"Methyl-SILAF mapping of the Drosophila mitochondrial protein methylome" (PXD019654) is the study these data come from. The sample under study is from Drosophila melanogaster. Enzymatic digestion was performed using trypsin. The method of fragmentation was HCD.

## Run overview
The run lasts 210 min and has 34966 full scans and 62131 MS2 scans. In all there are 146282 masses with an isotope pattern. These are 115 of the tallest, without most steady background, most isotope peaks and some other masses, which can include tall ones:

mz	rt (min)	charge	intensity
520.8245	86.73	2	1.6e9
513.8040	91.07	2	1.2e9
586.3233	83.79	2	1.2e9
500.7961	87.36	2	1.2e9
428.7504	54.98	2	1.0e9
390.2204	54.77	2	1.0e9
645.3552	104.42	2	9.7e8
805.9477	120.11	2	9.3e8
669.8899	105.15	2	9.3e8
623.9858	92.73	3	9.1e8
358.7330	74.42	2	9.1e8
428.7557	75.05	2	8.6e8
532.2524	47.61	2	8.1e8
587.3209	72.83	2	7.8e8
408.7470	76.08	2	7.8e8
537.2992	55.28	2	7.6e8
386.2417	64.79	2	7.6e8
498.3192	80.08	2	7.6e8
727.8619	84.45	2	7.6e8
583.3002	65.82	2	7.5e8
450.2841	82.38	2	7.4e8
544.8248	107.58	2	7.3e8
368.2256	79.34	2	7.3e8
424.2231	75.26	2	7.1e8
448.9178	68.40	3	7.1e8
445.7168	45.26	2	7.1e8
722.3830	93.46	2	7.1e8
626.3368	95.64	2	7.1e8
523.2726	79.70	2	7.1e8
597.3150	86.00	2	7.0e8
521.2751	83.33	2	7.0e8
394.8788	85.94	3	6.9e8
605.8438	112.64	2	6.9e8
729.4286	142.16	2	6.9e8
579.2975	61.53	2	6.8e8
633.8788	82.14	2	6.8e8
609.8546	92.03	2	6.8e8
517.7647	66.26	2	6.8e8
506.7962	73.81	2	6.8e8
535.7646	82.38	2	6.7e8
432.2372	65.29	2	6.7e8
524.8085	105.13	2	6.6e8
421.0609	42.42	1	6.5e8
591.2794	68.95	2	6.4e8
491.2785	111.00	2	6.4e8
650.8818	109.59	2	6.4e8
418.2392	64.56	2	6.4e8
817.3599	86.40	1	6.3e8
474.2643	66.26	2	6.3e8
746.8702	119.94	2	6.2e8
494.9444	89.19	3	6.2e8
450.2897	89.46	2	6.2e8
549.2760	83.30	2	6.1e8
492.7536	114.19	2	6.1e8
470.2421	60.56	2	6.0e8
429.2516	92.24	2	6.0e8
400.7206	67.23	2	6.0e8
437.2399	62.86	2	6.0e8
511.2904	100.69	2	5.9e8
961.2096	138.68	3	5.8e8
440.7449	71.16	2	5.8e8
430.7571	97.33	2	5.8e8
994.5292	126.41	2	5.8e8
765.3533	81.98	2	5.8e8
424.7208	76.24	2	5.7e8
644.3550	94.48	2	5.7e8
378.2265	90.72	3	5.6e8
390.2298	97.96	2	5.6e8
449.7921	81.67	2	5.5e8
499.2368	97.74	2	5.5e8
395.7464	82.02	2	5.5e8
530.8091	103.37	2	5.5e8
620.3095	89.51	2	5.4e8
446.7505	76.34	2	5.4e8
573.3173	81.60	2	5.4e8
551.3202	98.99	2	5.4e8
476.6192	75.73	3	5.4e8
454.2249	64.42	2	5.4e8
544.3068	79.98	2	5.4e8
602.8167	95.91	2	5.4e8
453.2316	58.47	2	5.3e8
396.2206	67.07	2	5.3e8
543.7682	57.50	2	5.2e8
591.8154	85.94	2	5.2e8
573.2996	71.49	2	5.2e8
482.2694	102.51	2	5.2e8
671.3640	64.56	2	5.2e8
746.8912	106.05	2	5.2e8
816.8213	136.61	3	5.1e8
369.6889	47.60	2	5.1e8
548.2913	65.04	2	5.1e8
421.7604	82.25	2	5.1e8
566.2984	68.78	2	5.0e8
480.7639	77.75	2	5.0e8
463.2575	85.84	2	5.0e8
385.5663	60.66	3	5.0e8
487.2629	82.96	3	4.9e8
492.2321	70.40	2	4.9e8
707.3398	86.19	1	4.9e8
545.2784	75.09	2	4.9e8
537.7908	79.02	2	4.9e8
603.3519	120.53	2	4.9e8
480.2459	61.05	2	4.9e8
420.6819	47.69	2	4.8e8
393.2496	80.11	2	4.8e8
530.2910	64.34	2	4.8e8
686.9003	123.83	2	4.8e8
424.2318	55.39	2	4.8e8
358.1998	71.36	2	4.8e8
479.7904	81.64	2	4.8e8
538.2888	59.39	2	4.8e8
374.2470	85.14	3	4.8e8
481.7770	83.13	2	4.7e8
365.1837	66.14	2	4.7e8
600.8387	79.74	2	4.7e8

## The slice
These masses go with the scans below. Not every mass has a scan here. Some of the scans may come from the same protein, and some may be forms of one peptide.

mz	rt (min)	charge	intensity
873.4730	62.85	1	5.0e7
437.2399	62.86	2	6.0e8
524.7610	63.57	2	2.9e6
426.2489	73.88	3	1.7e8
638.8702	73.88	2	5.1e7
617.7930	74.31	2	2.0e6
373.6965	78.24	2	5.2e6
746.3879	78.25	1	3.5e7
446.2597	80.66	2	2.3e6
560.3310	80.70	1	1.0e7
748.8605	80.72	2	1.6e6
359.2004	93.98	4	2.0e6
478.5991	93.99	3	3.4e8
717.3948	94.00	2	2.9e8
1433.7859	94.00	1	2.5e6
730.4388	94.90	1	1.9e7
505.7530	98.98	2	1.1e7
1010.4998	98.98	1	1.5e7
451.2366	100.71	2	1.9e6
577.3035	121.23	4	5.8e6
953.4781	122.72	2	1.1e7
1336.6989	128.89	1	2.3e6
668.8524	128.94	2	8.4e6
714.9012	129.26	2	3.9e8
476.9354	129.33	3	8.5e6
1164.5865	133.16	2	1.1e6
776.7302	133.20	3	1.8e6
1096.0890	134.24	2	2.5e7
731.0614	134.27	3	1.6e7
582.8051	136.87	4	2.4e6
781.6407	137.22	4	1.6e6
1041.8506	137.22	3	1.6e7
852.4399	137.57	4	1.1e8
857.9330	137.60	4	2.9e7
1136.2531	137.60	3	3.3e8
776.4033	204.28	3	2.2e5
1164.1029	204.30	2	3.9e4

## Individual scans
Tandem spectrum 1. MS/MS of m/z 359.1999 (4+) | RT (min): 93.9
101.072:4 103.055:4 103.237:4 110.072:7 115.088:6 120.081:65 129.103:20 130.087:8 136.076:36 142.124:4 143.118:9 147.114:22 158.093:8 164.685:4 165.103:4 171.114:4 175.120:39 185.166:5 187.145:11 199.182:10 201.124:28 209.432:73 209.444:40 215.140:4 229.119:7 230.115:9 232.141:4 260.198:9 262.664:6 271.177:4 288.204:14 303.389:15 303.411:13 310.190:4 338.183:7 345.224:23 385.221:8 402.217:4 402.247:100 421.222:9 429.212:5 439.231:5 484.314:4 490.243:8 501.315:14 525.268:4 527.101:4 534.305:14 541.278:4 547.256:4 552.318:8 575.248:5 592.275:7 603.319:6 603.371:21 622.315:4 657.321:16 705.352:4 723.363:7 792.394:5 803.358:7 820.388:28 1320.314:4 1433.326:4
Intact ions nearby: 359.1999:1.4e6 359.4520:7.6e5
Annotated peaks: 175.120 y1 +R, 288.204 y2 +L, 345.224 y3 +G, 402.247 y4 +G, 501.315 y5 +V, 229.119 b2 +DL, 657.321 b6, 820.388 b7 +Y, 158.093 y1-17, 271.177 y2-17, 385.221 y4-17, 525.268 b5-18, 803.358 b7-17, 201.124 a2, 792.394 a7, 429.212 int DKAN, 136.076 Y immonium
Likeliest peptide: DLDKANYIVGGLR, 99%
Source protein: aldehyde dehydrogenase (NAD(+)) (Q4QPQ0)

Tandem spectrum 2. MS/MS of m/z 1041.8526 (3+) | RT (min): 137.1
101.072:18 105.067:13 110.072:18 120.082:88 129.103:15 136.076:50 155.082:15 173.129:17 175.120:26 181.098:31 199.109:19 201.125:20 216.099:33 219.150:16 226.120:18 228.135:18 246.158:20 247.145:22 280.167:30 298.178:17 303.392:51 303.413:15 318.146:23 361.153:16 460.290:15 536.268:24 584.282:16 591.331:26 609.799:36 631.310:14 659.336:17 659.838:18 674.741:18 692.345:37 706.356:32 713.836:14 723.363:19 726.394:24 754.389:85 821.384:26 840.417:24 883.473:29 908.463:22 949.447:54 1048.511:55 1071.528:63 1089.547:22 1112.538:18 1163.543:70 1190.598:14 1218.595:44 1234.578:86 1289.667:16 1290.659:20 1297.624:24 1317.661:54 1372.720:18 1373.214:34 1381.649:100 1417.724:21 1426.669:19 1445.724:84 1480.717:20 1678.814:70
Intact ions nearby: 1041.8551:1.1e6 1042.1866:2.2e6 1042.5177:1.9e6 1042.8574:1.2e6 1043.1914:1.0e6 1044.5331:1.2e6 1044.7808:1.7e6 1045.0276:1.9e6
Annotated peaks: 175.120 y1 +R, 246.158 y2 +A, 460.290 y4 +TI, 591.331 y5 +M, 706.356 y6 +D, 821.384 y7 +D, 949.447 y8 +Q, 1048.511 y9 +V, 1163.543 y10 +D, 1234.578 y11 +A, 1381.649 y12 +F, 1480.717 y13 +V, 1678.814 y15 +PT, 584.282 b6, 754.389 b8 +GL, 908.463 b10 +PG, 1071.528 b11 +Y, 536.268 b11(2+), 1218.595 b12 +F, 609.799 b12(2+), 1317.661 b13 +V, 659.336 b13(2+), 1445.724 b14 +Q, 723.363 b14(2+), 726.394 a8, 1190.598 a12, 1289.667 a13, 1417.724 a14, 155.082 int PG, 173.129 int TV-28, 181.098 int PT-18, 199.109 int PT, 201.125 int TV, 219.150 int FV-28, 226.120 int QP, 228.135 int VQ, 247.145 int FV, 280.167 int PTV-18, 298.178 int PTV, 318.146 int PGY, 631.310 int PTVFAD, 692.345 int PGYFVQ, 101.072 Q immonium, 120.082 F immonium, 136.076 Y immonium, 659.838 b13(2+) iso1
Likeliest peptide: GGSRPEGLPGYFVQPTVFADVQDDMTIAR, 99%
Source protein: aldehyde dehydrogenase (NAD(+)) (Q4QPQ0)

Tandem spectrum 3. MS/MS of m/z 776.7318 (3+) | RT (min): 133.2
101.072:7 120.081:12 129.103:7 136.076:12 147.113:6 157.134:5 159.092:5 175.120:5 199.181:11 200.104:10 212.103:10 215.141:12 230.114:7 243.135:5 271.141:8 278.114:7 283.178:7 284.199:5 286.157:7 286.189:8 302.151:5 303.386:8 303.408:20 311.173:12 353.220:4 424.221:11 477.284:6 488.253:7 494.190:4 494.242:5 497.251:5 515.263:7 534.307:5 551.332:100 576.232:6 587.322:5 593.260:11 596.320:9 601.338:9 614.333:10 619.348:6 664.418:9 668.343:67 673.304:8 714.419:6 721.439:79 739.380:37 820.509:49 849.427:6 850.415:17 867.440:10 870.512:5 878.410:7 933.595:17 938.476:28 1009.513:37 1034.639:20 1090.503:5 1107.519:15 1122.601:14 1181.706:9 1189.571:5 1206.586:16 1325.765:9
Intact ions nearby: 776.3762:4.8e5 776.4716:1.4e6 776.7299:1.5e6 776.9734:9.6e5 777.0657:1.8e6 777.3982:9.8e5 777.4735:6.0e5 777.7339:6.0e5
Annotated peaks: 147.113 y1 +K, 424.221 y4 +GGY, 668.343 y6 +PF, 739.380 y7 +A, 867.440 y8 +Q, 938.476 y9 +A, 1009.513 y10 +A, 1122.601 y11 +L, 230.114 b3 +AGT, 515.263 b5 +VW, 614.333 b6 +V, 1107.519 b10, 1206.586 b11 +V, 129.103 y1-18, 850.415 y8-17, 212.103 b3-18, 311.173 b4-18, 497.251 b5-18, 596.320 b6-18, 101.072 a2, 200.104 int AQ, 271.141 int AAQ, 278.114 int YN, 284.199 int VLA, 286.157 int VW, 302.151 int PFG, 494.190 int N[+0.9840]TYN, 120.081 F immonium, 136.076 Y immonium, 159.092 W immonium
Likeliest peptide: AGTVWVN[+0.9840]TYNVLAAQAPFGGYK, 60% / AGTVWVNTYN[+0.9840]VLAAQAPFGGYK, 40%
Same sequence; the site is what is uncertain.
Source protein: aldehyde dehydrogenase (NAD(+)) (Q4QPQ0)

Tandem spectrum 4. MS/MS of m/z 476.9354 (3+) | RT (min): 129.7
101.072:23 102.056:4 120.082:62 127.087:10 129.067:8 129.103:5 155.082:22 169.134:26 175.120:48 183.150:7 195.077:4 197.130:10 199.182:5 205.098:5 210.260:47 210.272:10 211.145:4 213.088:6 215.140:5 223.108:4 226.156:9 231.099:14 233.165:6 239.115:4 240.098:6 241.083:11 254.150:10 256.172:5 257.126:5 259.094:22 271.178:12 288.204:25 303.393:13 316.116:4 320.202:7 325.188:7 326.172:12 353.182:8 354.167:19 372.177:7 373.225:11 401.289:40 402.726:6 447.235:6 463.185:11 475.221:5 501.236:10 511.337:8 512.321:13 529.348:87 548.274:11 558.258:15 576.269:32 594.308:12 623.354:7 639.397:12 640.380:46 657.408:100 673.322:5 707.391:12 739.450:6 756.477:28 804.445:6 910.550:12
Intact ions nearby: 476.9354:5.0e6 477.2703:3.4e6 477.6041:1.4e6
Annotated peaks: 175.120 y1 +R, 288.204 y2 +I, 401.289 y3 +L, 529.348 y4 +Q, 657.408 y5 +Q, 756.477 y6 +V, 910.550 y8 +GP, 259.094 b2 +EE, 372.177 b3 +I, 576.269 b5 +FG, 673.322 b6 +P, 271.178 y2-17, 511.337 y4-18, 512.321 y4-17, 640.380 y5-17, 739.450 y6-17, 241.083 b2-18, 354.167 b3-18, 501.236 b4-18, 558.258 b5-18, 102.056 a1, 231.099 a2, 548.274 a5, 127.087 int GP-28, 155.082 int GP, 169.134 int PV-28, 197.130 int PV, 205.098 int FG, 254.150 int GPV, 257.126 int QQ, 325.188 int PVQ, 101.072 Q immonium, 120.082 F immonium
Likeliest peptide: EEIFGPVQQLIR, 99%
Source protein: aldehyde dehydrogenase (NAD(+)) (Q4QPQ0)

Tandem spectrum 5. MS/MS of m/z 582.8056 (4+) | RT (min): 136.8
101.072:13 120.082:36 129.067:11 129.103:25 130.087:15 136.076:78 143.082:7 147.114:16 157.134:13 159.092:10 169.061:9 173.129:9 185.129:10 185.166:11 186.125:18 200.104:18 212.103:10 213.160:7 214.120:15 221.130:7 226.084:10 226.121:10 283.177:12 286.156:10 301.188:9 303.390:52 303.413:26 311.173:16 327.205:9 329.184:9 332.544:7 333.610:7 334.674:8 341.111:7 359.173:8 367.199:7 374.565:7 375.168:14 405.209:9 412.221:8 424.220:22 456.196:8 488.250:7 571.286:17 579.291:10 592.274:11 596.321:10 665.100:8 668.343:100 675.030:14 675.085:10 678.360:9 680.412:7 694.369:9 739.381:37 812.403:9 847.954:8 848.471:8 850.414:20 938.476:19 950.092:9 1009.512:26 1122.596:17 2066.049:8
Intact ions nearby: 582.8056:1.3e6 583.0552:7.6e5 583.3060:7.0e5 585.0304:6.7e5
Annotated peaks: 147.114 y1 +K, 367.199 y3 +GY, 424.220 y4 +G, 571.286 y5 +F, 668.343 y6 +P, 334.674 y6(2+), 739.381 y7 +A, 938.476 y9 +AQ, 1009.512 y10 +A, 1122.596 y11 +L, 129.067 b2 +AG, 329.184 b4 +TV, 129.103 y1-18, 130.087 y1-17, 850.414 y8-17, 212.103 b3-18, 311.173 b4-18, 596.321 b6-18, 812.403 b8-17, 101.072 a2, 301.188 a4, 143.082 int AA, 157.134 int LA-28, 185.129 int LA, 185.166 int VL-28, 186.125 int VN-28, 200.104 int AQ, 213.160 int VL, 214.120 int VN, 286.156 int VW, 327.205 int NVL, 359.173 int PFGG, 120.082 F immonium, 136.076 Y immonium, 159.092 W immonium
Likeliest peptide: AGTVWVNTYNVLAAQAPFGGYK as its M+1 isotope, 95%
Source protein: aldehyde dehydrogenase (NAD(+)) (Q4QPQ0)

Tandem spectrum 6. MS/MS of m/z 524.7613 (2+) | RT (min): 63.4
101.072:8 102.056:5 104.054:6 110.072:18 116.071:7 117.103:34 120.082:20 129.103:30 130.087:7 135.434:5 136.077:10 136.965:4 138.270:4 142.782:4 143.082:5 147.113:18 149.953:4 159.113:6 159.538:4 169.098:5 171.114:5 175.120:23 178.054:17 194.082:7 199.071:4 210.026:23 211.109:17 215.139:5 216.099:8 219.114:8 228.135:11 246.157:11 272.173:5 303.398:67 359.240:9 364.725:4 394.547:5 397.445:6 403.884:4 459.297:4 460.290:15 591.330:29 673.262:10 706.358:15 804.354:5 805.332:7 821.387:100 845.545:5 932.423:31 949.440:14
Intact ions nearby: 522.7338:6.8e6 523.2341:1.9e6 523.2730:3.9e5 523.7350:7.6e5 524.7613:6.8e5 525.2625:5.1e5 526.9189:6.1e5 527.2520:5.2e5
Compared with scan 2, this peptide measures about 2075.03 Da lighter. Recurring here: that scan's y1, y2, y4, y5, y6, y7 and y8.
Annotated peaks: 175.120 y1 +R, 246.157 y2 +A, 359.240 y3 +I, 460.290 y4 +T, 591.330 y5 +M, 706.358 y6 +D, 821.387 y7 +D, 949.440 y8 +Q, 228.135 b2 +VQ, 804.354 y7-17, 932.423 y8-17, 211.109 b2-17, 215.139 int TI, 101.072 Q immonium, 104.054 M immonium
Likeliest peptide: VQDDMTIAR, 99%
Source protein: aldehyde dehydrogenase (NAD(+)) (Q4QPQ0)

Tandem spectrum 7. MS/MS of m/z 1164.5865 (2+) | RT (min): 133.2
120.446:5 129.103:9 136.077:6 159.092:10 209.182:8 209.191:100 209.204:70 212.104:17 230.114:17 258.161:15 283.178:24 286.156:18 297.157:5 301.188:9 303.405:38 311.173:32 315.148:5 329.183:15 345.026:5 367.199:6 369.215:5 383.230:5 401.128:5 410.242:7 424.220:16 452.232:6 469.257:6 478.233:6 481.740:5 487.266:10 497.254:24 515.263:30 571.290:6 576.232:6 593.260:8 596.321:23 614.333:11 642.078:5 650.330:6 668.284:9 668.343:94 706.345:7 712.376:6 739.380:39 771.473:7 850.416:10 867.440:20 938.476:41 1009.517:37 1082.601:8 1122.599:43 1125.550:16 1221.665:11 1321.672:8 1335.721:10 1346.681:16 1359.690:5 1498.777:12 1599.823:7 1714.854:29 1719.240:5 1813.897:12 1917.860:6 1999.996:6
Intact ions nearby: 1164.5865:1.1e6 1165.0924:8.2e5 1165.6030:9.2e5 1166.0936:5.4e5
Annotated peaks: 367.199 y3 +GYK, 424.220 y4 +G, 571.290 y5 +F, 668.343 y6 +P, 739.380 y7 +A, 867.440 y8 +Q, 938.476 y9 +A, 1009.517 y10 +A, 1122.599 y11 +L, 1221.665 y12 +V, 1335.721 y13 +N, 1498.777 y14 +Y, 1599.823 y15 +T, 1714.854 y16 +N[+0.9840], 1999.996 y18 +WV, 230.114 b3 +AGT, 329.183 b4 +V, 515.263 b5 +W, 614.333 b6 +V, 129.103 y1-18, 850.416 y8-17, 212.104 b3-18, 311.173 b4-18, 497.254 b5-18, 596.321 b6-18, 301.188 a4, 487.266 a5, 258.161 int VW-28, 286.156 int VW, 297.157 int QAP, 478.233 int TYNV, 136.077 Y immonium, 159.092 W immonium
Likeliest peptide: AGTVWVN[+0.9840]TYNVLAAQAPFGGYK, 99%
Source protein: aldehyde dehydrogenase (NAD(+)) (Q4QPQ0)

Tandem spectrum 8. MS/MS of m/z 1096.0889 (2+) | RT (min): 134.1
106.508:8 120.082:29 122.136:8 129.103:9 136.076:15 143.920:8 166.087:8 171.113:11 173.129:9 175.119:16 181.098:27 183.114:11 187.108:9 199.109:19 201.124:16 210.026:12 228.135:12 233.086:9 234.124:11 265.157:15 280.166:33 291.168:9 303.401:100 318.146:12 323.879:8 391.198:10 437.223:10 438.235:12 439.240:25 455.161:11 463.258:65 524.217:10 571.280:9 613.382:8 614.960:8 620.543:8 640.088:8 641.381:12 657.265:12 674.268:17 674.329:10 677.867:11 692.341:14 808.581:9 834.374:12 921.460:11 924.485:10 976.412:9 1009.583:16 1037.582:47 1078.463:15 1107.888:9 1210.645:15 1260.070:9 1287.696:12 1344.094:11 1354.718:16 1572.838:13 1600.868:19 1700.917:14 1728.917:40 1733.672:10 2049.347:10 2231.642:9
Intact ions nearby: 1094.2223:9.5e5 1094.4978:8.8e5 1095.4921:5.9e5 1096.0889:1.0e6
Annotated peaks: 166.087 y1 +F, 265.157 y2 +V, 463.258 y4 +PT, 641.381 b7, 924.485 b10 +PEG, 1037.582 b11 +L, 1354.718 b14 +PGY, 677.867 b14(2+), 1600.868 b16 +FV, 1728.917 b17 +Q, 613.382 a7, 1009.583 a11, 1700.917 a17, 228.135 int VAG, 318.146 int PGY, 692.341 int PGYFVQ, 120.082 F immonium, 136.076 Y immonium
Likeliest peptide: LVAGGSRPEGLPGYFVQPTVF, 90%
Source protein: aldehyde dehydrogenase (NAD(+)) (Q4QPQ0)

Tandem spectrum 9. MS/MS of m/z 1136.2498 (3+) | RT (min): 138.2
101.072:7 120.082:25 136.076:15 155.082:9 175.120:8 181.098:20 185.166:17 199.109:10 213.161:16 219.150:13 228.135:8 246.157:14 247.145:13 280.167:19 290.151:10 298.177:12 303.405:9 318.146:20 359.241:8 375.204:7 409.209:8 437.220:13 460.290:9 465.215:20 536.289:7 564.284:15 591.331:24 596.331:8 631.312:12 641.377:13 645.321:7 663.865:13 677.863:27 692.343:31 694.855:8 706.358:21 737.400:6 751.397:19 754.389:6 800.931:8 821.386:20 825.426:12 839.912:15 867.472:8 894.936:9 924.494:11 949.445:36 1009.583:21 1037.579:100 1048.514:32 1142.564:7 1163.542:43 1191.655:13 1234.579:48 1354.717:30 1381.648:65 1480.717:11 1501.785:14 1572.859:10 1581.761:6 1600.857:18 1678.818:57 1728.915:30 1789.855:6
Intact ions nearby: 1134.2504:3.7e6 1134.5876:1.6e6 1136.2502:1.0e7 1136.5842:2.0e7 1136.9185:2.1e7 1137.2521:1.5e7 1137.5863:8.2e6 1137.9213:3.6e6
Against scan 2, this peptide measures about 283.19 Da heavier. Recurring here: that scan's y7, y8, y9, y10, y11, y12, y13 and y15. Shifted by that mass, divided by the ion's charge: scan 2's b6 to 867.472 (b9 here), b8 to 1037.579 (b11 here), b10 to 1191.655 (b13 here), b11 to 1354.717 (b14 here), b11(2+) to 677.863 (b14(2+) here).
Annotated peaks: 175.120 y1 +R, 246.157 y2 +A, 359.241 y3 +I, 460.290 y4 +T, 591.331 y5 +M, 706.358 y6 +D, 821.386 y7 +D, 949.445 y8 +Q, 1048.514 y9 +V, 1163.542 y10 +D, 1234.579 y11 +A, 1381.648 y12 +F, 1480.717 y13 +V, 1581.761 y14 +T, 1678.818 y15 +P, 839.912 y15(2+), 213.161 b2 +LV, 641.377 b7, 867.472 b9 +PE, 924.494 b10 +G, 1037.579 b11 +L, 1191.655 b13 +PG, 596.331 b13(2+), 1354.717 b14 +Y, 677.863 b14(2+), 1501.785 b15 +F, 751.397 b15(2+), 1600.857 b16 +V, 800.931 b16(2+), 1728.915 b17 +Q, 1789.855 y16-17, 894.936 y16-18(2+), 185.166 a2, 1009.583 a11, 1572.859 a16, 155.082 int PG, 181.098 int PT-18, 199.109 int PT, 219.150 int FV-28, 228.135 int VQ, 247.145 int FV, 280.167 int PTV-18, 298.177 int PTV, 318.146 int PGY, 375.204 int FVQ, 465.215 int PGYF, 564.284 int PGYFV, 631.312 int PTVFAD, 692.343 int PGYFVQ, 101.072 Q immonium, 120.082 F immonium, 136.076 Y immonium
Likeliest peptide: LVAGGSRPEGLPGYFVQPTVFADVQDDMTIAR, 99%
Source protein: aldehyde dehydrogenase (NAD(+)) (Q4QPQ0)

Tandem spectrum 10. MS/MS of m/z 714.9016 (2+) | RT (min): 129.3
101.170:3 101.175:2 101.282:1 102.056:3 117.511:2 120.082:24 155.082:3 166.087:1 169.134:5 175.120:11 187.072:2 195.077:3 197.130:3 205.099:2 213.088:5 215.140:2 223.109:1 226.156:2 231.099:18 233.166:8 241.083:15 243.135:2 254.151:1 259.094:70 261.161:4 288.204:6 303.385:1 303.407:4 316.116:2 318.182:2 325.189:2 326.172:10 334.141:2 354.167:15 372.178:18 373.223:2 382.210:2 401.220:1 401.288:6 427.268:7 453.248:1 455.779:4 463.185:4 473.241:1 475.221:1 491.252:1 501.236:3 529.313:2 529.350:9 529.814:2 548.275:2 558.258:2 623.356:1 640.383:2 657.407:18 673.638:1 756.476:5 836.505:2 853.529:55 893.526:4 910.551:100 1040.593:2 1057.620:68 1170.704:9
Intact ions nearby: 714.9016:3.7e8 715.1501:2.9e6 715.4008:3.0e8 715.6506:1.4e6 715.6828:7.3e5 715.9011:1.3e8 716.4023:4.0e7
Same neutral mass as scan 4, at another charge and at about the same time. Recurring here: that scan's b3, y1, y2, y3, y4, y5, y6 and y8.
Annotated peaks: 175.120 y1 +R, 288.204 y2 +I, 401.288 y3 +L, 529.350 y4 +Q, 657.407 y5 +Q, 756.476 y6 +V, 853.529 y7 +P, 427.268 y7(2+), 910.551 y8 +G, 455.779 y8(2+), 1057.620 y9 +F, 529.313 y9(2+), 1170.704 y10 +I, 259.094 b2 +EE, 372.178 b3 +I, 640.383 y5-17, 836.505 y7-17, 893.526 y8-17, 1040.593 y9-17, 241.083 b2-18, 354.167 b3-18, 501.236 b4-18, 558.258 b5-18, 102.056 a1, 231.099 a2, 155.082 int GP, 169.134 int PV-28, 197.130 int PV, 205.099 int FG, 215.140 int EI-28, 233.166 int IF-28, 243.135 int EI, 254.151 int GPV, 261.161 int IF, 318.182 int IFG, 325.189 int PVQ, 382.210 int GPVQ, 401.220 int FGPV, 453.248 int PVQQ, 120.082 F immonium, 529.814 y9(2+) iso1
Likeliest peptide: EEIFGPVQQLIR, 99%
Source protein: aldehyde dehydrogenase (NAD(+)) (Q4QPQ0)

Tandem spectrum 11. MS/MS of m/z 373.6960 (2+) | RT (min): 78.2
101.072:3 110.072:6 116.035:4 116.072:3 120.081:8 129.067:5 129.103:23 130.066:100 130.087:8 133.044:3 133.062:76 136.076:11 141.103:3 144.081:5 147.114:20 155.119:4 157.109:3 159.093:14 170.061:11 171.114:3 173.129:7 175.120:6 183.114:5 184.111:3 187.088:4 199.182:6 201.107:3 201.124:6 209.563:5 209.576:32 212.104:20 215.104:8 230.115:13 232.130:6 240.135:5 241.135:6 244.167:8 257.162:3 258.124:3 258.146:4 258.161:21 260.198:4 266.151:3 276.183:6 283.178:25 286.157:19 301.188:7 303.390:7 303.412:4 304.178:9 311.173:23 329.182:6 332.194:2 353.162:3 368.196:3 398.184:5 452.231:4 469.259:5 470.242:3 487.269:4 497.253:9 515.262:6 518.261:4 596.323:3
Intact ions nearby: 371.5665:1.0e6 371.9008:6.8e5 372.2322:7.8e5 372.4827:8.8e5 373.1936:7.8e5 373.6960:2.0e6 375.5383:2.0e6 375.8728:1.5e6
Relative to scan 7, the neutral mass is about 1581.78 Da lighter. Shared peaks include that scan's b3, b4 and b5.
Annotated peaks: 133.062 y1 +N, 232.130 y2 +V, 129.067 b2 +AG, 230.115 b3 +T, 329.182 b4 +V, 515.262 b5 +W, 116.035 y1-17, 215.104 y2-17, 212.104 b3-18, 311.173 b4-18, 497.253 b5-18, 596.323 b6-18, 101.072 a2, 301.188 a4, 487.269 a5, 240.135 int GTV-18, 258.146 int GTV, 159.093 W immonium
Likeliest peptide: AGTVWVN, 98%
Source protein: aldehyde dehydrogenase (NAD(+)) (Q4QPQ0)

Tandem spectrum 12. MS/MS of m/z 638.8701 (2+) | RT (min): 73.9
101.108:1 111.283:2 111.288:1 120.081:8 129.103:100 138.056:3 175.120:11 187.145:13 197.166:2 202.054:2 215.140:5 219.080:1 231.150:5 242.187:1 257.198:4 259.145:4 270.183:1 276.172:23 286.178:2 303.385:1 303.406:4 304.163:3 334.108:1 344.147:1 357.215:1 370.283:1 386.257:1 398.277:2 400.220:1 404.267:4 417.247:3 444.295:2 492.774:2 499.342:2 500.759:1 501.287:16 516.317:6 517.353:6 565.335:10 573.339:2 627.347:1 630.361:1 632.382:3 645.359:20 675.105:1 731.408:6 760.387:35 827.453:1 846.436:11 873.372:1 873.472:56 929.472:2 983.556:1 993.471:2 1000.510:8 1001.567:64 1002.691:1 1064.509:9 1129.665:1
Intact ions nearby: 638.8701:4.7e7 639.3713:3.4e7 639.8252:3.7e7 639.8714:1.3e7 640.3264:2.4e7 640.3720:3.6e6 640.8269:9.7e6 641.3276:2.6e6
Annotated peaks: 175.120 y1 +R, 304.163 y2 +E, 417.247 y3 +I, 516.317 y4 +V, 645.359 y5 +E, 760.387 y6 +D, 873.472 y7 +L, 1001.567 y8 +K, 501.287 y8(2+), 1129.665 y9 +K, 565.335 y9(2+), 276.172 b2 +FK, 404.267 b3 +K, 517.353 b4 +L, 632.382 b5 +D, 400.220 y3-17, 627.347 y5-18, 983.556 y8-18, 492.774 y8-17(2+), 259.145 b2-17, 386.257 b3-18, 499.342 b4-18, 630.361 precursor-17(2+), 242.187 int KL, 257.198 int KK, 344.147 int DEV, 357.215 int KLD, 370.283 int KKL, 101.108 K immonium, 120.081 F immonium
Likeliest peptide: FKKLDEVIER, 99%
Source protein: aldehyde dehydrogenase (NAD(+)) (Q4QPQ0)

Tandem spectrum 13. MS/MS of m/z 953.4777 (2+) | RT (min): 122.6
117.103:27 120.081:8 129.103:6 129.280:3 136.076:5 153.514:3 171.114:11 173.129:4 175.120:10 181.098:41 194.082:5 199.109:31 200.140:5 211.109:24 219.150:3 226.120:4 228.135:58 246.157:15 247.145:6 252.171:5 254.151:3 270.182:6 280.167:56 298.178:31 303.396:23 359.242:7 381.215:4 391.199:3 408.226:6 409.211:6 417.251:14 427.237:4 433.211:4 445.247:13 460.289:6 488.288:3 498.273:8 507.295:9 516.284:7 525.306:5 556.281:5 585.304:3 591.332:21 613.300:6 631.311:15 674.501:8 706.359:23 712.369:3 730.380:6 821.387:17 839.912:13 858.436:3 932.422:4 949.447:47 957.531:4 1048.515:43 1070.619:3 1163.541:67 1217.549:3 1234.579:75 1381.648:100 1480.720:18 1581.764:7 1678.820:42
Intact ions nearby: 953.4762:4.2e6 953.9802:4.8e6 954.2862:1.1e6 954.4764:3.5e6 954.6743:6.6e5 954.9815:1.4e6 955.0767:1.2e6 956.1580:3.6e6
Relative to scan 6, the neutral mass is about 857.43 Da heavier. Recurring here: that scan's y1, y2, y3, y4, y5, y6, y7 and y8.
Annotated peaks: 175.120 y1 +R, 246.157 y2 +A, 359.242 y3 +I, 460.289 y4 +T, 591.332 y5 +M, 706.359 y6 +D, 821.387 y7 +D, 949.447 y8 +Q, 1048.515 y9 +V, 1163.541 y10 +D, 1234.579 y11 +A, 1381.648 y12 +F, 1480.720 y13 +V, 1581.764 y14 +T, 1678.820 y15 +P, 839.912 y15(2+), 228.135 b2 +VQ, 525.306 b5 +PTV, 858.436 b8 +FAD, 932.422 y8-17, 1217.549 y11-17, 211.109 b2-17, 408.226 b4-18, 409.211 b4-17, 507.295 b5-18, 200.140 a2, 171.114 int PT-28, 181.098 int PT-18, 199.109 int PT, 219.150 int VF-28, 226.120 int QP, 247.145 int VF, 280.167 int PTV-18, 298.178 int PTV, 433.211 int VFAD, 445.247 int PTVF, 516.284 int PTVFA, 631.311 int PTVFAD, 120.081 F immonium
Likeliest peptide: VQPTVFADVQDDMTIAR, 99%
Source protein: aldehyde dehydrogenase (NAD(+)) (Q4QPQ0)

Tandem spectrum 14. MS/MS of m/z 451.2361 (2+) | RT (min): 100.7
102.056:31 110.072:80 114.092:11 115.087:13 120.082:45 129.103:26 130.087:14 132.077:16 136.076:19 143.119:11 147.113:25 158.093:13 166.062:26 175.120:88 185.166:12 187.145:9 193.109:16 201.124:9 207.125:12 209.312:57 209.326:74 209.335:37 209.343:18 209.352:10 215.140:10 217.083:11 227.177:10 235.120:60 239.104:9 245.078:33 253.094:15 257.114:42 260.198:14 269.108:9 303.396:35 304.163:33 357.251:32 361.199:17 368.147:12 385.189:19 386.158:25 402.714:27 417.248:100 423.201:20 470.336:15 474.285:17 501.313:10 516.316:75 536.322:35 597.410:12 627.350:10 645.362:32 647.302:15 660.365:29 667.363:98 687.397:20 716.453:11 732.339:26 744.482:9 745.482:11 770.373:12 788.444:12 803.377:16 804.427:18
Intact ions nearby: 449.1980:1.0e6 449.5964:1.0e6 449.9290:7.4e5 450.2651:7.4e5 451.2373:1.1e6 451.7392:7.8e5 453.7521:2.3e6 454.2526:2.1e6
Against scan 12, the neutral mass is about 375.27 Da lighter. The peaks in common include that scan's y1, y2, y3, y4 and y5. Shifted by that mass: scan 12's b5 to 257.114 (b2 here).
Annotated peaks: 175.120 y1 +R, 304.163 y2 +E, 417.248 y3 +I, 516.316 y4 +V, 645.362 y5 +E, 257.114 b2 +[+27.9949]-LD, 386.158 b3 +E, 158.093 y1-17, 627.350 y5-18, 239.104 b2-18, 368.147 b3-18, 114.092 a1, 102.056 E immonium
Likeliest peptide: [+27.9949]-LDEVIER, 55%
Source protein: aldehyde dehydrogenase (NAD(+)) (Q4QPQ0), if the peptide is right

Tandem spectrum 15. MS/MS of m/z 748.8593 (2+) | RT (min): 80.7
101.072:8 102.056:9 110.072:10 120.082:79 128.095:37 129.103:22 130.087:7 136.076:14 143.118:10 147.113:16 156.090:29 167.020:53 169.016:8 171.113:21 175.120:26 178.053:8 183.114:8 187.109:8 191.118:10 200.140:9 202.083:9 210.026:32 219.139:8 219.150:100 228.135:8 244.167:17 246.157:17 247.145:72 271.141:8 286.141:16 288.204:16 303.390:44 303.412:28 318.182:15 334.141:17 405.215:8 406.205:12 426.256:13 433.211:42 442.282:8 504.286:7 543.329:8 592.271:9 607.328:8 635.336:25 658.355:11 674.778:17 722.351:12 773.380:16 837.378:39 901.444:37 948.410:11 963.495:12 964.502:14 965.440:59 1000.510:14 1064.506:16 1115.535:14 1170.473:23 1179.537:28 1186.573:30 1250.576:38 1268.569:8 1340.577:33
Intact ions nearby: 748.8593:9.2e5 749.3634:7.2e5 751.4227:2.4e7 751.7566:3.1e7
Annotated peaks: 175.120 y1 +R, 246.157 y2 +A, 607.328 y5 +M[+15.9949]TI, 722.351 y6 +D, 837.378 y7 +D, 965.440 y8 +Q, 1064.506 y9 +V, 1179.537 y10 +D, 1250.576 y11 +A, 247.145 b2 +VF, 318.182 b3 +A, 433.211 b4 +D, 442.282 y4-18, 543.329 y5-64, 658.355 y6-64, 773.380 y7-64, 901.444 y8-64, 948.410 y8-17, 1000.510 y9-64, 1115.535 y10-64, 1186.573 y11-64, 219.150 a2, 405.215 a4, 200.140 int VQ-28, 228.135 int VQ, 286.141 int ADV, 334.141 int FAD, 101.072 Q immonium, 120.082 F immonium
Likeliest peptide: VFADVQDDM[+15.9949]TIAR, 99%
Source protein: aldehyde dehydrogenase (NAD(+)) (Q4QPQ0)

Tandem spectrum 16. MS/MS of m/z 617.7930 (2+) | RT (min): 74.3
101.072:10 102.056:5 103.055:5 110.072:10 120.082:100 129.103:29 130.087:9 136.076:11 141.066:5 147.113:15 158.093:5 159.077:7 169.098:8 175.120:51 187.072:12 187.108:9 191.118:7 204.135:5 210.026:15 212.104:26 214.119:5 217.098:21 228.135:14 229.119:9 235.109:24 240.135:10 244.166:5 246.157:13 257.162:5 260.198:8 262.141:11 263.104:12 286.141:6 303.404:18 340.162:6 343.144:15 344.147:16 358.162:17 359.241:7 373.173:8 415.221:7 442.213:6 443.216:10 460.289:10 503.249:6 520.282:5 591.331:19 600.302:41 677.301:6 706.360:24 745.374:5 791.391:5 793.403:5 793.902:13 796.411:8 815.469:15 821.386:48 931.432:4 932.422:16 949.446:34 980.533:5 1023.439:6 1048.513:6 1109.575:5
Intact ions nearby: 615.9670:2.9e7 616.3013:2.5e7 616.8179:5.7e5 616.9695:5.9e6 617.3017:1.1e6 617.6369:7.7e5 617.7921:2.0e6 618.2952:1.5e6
Compared with scan 6, the neutral mass is about 186.06 Da heavier. The peaks in common include that scan's y1, y2, y3, y4, y5, y6, y7 and y8.
Annotated peaks: 175.120 y1 +R, 246.157 y2 +A, 359.241 y3 +I, 460.289 y4 +T, 591.331 y5 +M, 706.360 y6 +D, 821.386 y7 +D, 949.446 y8 +Q, 1048.513 y9 +V, 187.072 b2 +AD, 286.141 b3 +V, 158.093 y1-17, 931.432 y8-18, 932.422 y8-17, 159.077 a2, 101.072 Q immonium
Likeliest peptide: ADVQDDMTIAR, 99%
Source protein: aldehyde dehydrogenase (NAD(+)) (Q4QPQ0)

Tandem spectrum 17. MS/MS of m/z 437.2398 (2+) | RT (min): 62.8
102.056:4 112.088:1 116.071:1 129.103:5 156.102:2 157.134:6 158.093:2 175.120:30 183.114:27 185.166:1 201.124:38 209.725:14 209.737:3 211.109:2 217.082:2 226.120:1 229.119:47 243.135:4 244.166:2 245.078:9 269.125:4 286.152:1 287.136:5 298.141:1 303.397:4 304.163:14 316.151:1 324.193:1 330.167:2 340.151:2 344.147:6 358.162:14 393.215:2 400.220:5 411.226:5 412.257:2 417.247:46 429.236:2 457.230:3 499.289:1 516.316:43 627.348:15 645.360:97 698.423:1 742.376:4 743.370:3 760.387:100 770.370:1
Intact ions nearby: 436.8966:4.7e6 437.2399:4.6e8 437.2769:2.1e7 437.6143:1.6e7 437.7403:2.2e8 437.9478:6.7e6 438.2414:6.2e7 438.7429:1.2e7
Relative to scan 12, the neutral mass is about 403.26 Da lighter. Shared peaks include that scan's y1, y2, y3, y4, y5 and y6. Shifted by that mass: that scan's b5 to 229.119 (b2 here).
Annotated peaks: 175.120 y1 +R, 304.163 y2 +E, 417.247 y3 +I, 516.316 y4 +V, 645.360 y5 +E, 760.387 y6 +D, 229.119 b2 +LD, 358.162 b3 +E, 457.230 b4 +V, 158.093 y1-17, 286.152 y2-18, 287.136 y2-17, 400.220 y3-17, 499.289 y4-17, 627.348 y5-18, 742.376 y6-18, 211.109 b2-18, 340.151 b3-18, 201.124 a2, 330.167 a3, 429.236 a4, 217.082 int DE-28, 243.135 int IE, 245.078 int DE, 344.147 int DEV, 102.056 E immonium, 112.088 R-17 immonium
Likeliest peptide: LDEVIER, 99%
Source protein: aldehyde dehydrogenase (NAD(+)) (Q4QPQ0)

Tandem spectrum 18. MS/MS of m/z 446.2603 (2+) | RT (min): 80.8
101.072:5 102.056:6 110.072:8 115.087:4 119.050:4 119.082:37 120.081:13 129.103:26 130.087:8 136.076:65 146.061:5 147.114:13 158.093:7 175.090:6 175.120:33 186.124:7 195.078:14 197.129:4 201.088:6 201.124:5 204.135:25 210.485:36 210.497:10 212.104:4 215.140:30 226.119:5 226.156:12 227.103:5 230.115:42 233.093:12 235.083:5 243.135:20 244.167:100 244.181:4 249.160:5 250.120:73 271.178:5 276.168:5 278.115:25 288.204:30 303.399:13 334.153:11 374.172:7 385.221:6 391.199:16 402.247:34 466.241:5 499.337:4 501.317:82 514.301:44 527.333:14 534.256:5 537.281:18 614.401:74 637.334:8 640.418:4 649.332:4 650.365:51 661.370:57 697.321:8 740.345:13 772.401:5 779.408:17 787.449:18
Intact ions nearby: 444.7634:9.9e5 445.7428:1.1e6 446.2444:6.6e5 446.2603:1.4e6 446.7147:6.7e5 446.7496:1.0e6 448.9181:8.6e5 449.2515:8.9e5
Relative to scan 1, this peptide measures about 542.26 Da lighter. Recurring here: scan 1's y1, y2, y4 and y5.
Annotated peaks: 175.120 y1 +R, 288.204 y2 +L, 402.247 y4 +GG, 501.317 y5 +V, 614.401 y6 +I, 278.115 b2 +NY, 391.199 b3 +I, 158.093 y1-17, 271.178 y2-17, 385.221 y4-17, 374.172 b3-17, 250.120 a2, 136.076 Y immonium
Likeliest peptide: NYIVGGLR, 99%
Source protein: aldehyde dehydrogenase (NAD(+)) (Q4QPQ0)

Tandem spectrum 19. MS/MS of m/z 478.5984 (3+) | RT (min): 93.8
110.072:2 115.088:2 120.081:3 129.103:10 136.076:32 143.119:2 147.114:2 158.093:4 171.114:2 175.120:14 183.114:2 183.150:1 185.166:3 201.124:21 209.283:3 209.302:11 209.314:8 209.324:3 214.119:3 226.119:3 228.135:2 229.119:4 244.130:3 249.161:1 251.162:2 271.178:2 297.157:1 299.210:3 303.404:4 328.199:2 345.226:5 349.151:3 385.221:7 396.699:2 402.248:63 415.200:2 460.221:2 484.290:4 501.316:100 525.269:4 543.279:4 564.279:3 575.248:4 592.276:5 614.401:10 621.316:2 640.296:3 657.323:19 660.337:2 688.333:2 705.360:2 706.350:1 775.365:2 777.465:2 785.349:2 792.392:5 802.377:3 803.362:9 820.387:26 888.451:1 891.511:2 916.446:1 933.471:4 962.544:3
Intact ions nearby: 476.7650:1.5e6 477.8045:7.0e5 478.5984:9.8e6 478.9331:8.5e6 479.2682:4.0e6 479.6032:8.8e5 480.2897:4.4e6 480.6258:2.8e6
The same neutral mass as scan 1, at another charge and at about the same time. The peaks in common include scan 1's b2, b6, b7, y1, y3, y4 and y5.
Annotated peaks: 175.120 y1 +R, 345.226 y3 +GL, 402.248 y4 +G, 501.316 y5 +V, 251.162 y5(2+), 614.401 y6 +I, 777.465 y7 +Y, 891.511 y8 +N, 962.544 y9 +A, 229.119 b2 +DL, 543.279 b5 +DKA, 657.323 b6 +N, 820.387 b7 +Y, 933.471 b8 +I, 158.093 y1-17, 271.178 y2-17, 328.199 y3-17, 385.221 y4-17, 484.290 y5-17, 525.269 b5-18, 640.296 b6-17, 802.377 b7-18, 803.362 b7-17, 916.446 b8-17, 201.124 a2, 792.392 a7, 143.119 int GL-28, 171.114 int GL, 214.119 int VGG, 228.135 int GGL, 244.130 int DK, 349.151 int ANY, 136.076 Y immonium
Likeliest peptide: DLDKANYIVGGLR, 99%
Source protein: aldehyde dehydrogenase (NAD(+)) (Q4QPQ0)

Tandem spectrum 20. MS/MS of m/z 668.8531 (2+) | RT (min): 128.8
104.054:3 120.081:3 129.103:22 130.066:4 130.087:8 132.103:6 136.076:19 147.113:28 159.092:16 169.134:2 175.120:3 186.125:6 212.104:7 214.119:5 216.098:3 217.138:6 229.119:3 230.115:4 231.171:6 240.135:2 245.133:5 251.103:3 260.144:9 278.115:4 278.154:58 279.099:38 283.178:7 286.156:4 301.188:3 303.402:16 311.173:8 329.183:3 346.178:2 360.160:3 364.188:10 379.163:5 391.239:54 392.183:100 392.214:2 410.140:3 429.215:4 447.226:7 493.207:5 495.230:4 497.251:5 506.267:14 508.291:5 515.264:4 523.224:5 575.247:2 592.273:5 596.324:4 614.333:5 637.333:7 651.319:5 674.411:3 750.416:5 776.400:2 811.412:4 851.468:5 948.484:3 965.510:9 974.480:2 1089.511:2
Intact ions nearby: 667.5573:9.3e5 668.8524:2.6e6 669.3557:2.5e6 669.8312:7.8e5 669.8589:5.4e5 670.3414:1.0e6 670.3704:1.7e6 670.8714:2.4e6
Against scan 11, this peptide measures about 590.31 Da heavier. Recurring here: scan 11's b3, b4 and b5.
Annotated peaks: 132.103 y1 +L, 231.171 y2 +V, 230.115 b3 +AGT, 329.183 b4 +V, 515.264 b5 +W, 614.333 b6 +V, 212.104 b3-18, 311.173 b4-18, 497.251 b5-18, 596.324 b6-18, 811.412 b8-18, 974.480 b9-18, 1089.511 b10-17, 301.188 a4, 136.076 Y immonium, 159.092 W immonium
Likeliest peptide: AGTVWVNTYNVL, 95%
Source protein: aldehyde dehydrogenase (NAD(+)) (Q4QPQ0)

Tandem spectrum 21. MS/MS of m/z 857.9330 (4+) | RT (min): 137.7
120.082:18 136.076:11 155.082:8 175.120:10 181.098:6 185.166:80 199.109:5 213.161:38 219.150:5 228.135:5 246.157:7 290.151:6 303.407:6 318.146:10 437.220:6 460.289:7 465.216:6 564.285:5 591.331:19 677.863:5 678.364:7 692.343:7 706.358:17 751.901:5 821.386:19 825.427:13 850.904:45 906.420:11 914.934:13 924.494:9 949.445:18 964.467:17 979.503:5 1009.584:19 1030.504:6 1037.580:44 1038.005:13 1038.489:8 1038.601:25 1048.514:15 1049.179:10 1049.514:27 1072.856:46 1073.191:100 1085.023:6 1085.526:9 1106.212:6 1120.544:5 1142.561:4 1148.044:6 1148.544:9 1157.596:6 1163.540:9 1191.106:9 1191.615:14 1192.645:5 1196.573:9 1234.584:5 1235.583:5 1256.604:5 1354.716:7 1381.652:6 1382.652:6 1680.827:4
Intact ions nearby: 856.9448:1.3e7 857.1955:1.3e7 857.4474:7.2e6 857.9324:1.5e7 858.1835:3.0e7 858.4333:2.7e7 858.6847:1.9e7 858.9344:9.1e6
Annotated peaks: nothing assigned
Likeliest peptide: not identified

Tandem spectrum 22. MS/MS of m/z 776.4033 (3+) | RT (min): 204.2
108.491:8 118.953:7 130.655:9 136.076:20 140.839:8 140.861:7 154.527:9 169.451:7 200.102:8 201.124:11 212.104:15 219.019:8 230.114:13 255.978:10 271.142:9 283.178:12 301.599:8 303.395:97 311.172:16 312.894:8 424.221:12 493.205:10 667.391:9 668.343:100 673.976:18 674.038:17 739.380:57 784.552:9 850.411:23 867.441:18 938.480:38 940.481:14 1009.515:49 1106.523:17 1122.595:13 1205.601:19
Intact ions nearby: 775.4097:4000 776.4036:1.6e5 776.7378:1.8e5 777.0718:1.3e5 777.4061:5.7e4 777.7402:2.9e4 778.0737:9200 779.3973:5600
Relative to scan 7, the neutral mass is about 0.97 Da lighter. Recurring here: scan 7's b3, y4, y6, y7, y8, y9, y10 and y11.
Annotated peaks: 424.221 y4, 668.343 y6 +PF, 739.380 y7 +A, 867.441 y8 +Q, 938.480 y9 +A, 1009.515 y10 +A, 1122.595 y11 +L, 230.114 b3 +AGT, 1106.523 b10, 1205.601 b11 +V, 850.411 y8-17, 212.104 b3-18, 311.172 b4-18, 200.102 int AQ, 201.124 int TV, 271.142 int AAQ, 493.205 int NTYN, 136.076 Y immonium
Likeliest peptide: AGTVWVNTYNVLAAQAPFGGYK, 90%
Source protein: aldehyde dehydrogenase (NAD(+)) (Q4QPQ0)

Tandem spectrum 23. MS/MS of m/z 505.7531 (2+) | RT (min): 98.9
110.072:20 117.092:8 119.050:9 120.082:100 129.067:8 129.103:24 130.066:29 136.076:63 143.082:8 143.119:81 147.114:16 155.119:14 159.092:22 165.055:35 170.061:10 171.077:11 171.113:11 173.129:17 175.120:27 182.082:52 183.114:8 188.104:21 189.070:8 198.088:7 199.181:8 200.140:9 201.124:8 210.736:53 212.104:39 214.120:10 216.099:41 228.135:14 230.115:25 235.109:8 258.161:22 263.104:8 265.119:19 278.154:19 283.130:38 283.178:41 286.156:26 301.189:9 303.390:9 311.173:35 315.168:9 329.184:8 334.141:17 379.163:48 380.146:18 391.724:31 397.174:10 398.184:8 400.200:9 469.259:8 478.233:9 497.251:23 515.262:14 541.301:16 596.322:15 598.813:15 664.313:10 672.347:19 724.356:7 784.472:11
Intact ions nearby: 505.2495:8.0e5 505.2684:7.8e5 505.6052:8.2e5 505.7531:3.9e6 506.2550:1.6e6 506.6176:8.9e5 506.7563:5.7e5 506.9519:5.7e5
Compared with scan 11, the neutral mass is about 264.11 Da heavier. Recurring here: scan 11's b2, b3, b4 and b5. Shifted by that mass: scan 11's y1 to 397.174 (y3 here).
Annotated peaks: 182.082 y1 +Y, 283.130 y2 +T, 397.174 y3 +N, 129.067 b2 +AG, 230.115 b3 +T, 329.184 b4 +V, 515.262 b5 +W, 265.119 y2-18, 379.163 y3-18, 380.146 y3-17, 478.233 y4-18, 664.313 y5-18, 212.104 b3-18, 311.173 b4-18, 497.251 b5-18, 596.322 b6-18, 301.189 a4, 315.168 int VNT, 400.200 int WVN, 136.076 Y immonium, 159.092 W immonium
Likeliest peptide: AGTVWVNTY, 99%
Source protein: aldehyde dehydrogenase (NAD(+)) (Q4QPQ0)

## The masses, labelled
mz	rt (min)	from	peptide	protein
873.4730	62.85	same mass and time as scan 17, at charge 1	LDEVIER	aldehyde dehydrogenase (NAD(+)) (Q4QPQ0)
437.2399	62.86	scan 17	LDEVIER	aldehyde dehydrogenase (NAD(+)) (Q4QPQ0)
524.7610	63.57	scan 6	VQDDMTIAR	aldehyde dehydrogenase (NAD(+)) (Q4QPQ0)
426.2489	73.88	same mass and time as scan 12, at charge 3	FKKLDEVIER	aldehyde dehydrogenase (NAD(+)) (Q4QPQ0)
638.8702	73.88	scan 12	FKKLDEVIER	aldehyde dehydrogenase (NAD(+)) (Q4QPQ0)
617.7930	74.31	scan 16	ADVQDDMTIAR	aldehyde dehydrogenase (NAD(+)) (Q4QPQ0)
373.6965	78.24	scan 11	AGTVWVN	aldehyde dehydrogenase (NAD(+)) (Q4QPQ0)
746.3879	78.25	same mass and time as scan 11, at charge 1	AGTVWVN	aldehyde dehydrogenase (NAD(+)) (Q4QPQ0)
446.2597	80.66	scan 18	NYIVGGLR	aldehyde dehydrogenase (NAD(+)) (Q4QPQ0)
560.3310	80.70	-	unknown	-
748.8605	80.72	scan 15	VFADVQDDM[+15.9949]TIAR	aldehyde dehydrogenase (NAD(+)) (Q4QPQ0)
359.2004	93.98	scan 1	DLDKANYIVGGLR	aldehyde dehydrogenase (NAD(+)) (Q4QPQ0)
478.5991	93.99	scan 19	DLDKANYIVGGLR	aldehyde dehydrogenase (NAD(+)) (Q4QPQ0)
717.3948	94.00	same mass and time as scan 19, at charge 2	DLDKANYIVGGLR	aldehyde dehydrogenase (NAD(+)) (Q4QPQ0)
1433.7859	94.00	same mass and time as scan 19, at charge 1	DLDKANYIVGGLR	aldehyde dehydrogenase (NAD(+)) (Q4QPQ0)
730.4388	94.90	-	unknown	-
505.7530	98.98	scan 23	AGTVWVNTY	aldehyde dehydrogenase (NAD(+)) (Q4QPQ0)
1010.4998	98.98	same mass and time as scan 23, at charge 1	AGTVWVNTY	aldehyde dehydrogenase (NAD(+)) (Q4QPQ0)
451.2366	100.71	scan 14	[+27.9949]-LDEVIER (uncertain)	aldehyde dehydrogenase (NAD(+)) (Q4QPQ0), if the peptide is right
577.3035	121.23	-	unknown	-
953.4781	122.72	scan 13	VQPTVFADVQDDMTIAR	aldehyde dehydrogenase (NAD(+)) (Q4QPQ0)
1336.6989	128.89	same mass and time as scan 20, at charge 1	AGTVWVNTYNVL	aldehyde dehydrogenase (NAD(+)) (Q4QPQ0)
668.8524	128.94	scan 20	AGTVWVNTYNVL	aldehyde dehydrogenase (NAD(+)) (Q4QPQ0)
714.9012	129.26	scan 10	EEIFGPVQQLIR	aldehyde dehydrogenase (NAD(+)) (Q4QPQ0)
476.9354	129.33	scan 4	EEIFGPVQQLIR	aldehyde dehydrogenase (NAD(+)) (Q4QPQ0)
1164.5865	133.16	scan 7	AGTVWVN[+0.9840]TYNVLAAQAPFGGYK	aldehyde dehydrogenase (NAD(+)) (Q4QPQ0)
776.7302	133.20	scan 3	AGTVWVN[+0.9840]TYNVLAAQAPFGGYK (site uncertain)	aldehyde dehydrogenase (NAD(+)) (Q4QPQ0)
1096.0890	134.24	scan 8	LVAGGSRPEGLPGYFVQPTVF	aldehyde dehydrogenase (NAD(+)) (Q4QPQ0)
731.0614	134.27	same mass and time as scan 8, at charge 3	LVAGGSRPEGLPGYFVQPTVF	aldehyde dehydrogenase (NAD(+)) (Q4QPQ0)
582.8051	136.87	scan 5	AGTVWVNTYNVLAAQAPFGGYK as its M+1 isotope	aldehyde dehydrogenase (NAD(+)) (Q4QPQ0)
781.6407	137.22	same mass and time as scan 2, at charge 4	GGSRPEGLPGYFVQPTVFADVQDDMTIAR	aldehyde dehydrogenase (NAD(+)) (Q4QPQ0)
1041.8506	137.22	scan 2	GGSRPEGLPGYFVQPTVFADVQDDMTIAR	aldehyde dehydrogenase (NAD(+)) (Q4QPQ0)
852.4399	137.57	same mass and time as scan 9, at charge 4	LVAGGSRPEGLPGYFVQPTVFADVQDDMTIAR	aldehyde dehydrogenase (NAD(+)) (Q4QPQ0)
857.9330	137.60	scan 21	unknown	-
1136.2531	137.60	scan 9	LVAGGSRPEGLPGYFVQPTVFADVQDDMTIAR	aldehyde dehydrogenase (NAD(+)) (Q4QPQ0)
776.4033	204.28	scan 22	AGTVWVNTYNVLAAQAPFGGYK	aldehyde dehydrogenase (NAD(+)) (Q4QPQ0)
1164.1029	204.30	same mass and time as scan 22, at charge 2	AGTVWVNTYNVLAAQAPFGGYK	aldehyde dehydrogenase (NAD(+)) (Q4QPQ0)

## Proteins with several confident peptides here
- Scans 1, 2, 3, 4, 5, 6, 7, 8, 9, 10, 11, 12, 13, 15, 16, 17, 18, 19, 20, 22 and 23: 16 peptides of aldehyde dehydrogenase (NAD(+)) (Q4QPQ0). These scans cover residues 429-482 and 498-532 of its 563 residues. Scan 14 may belong here too.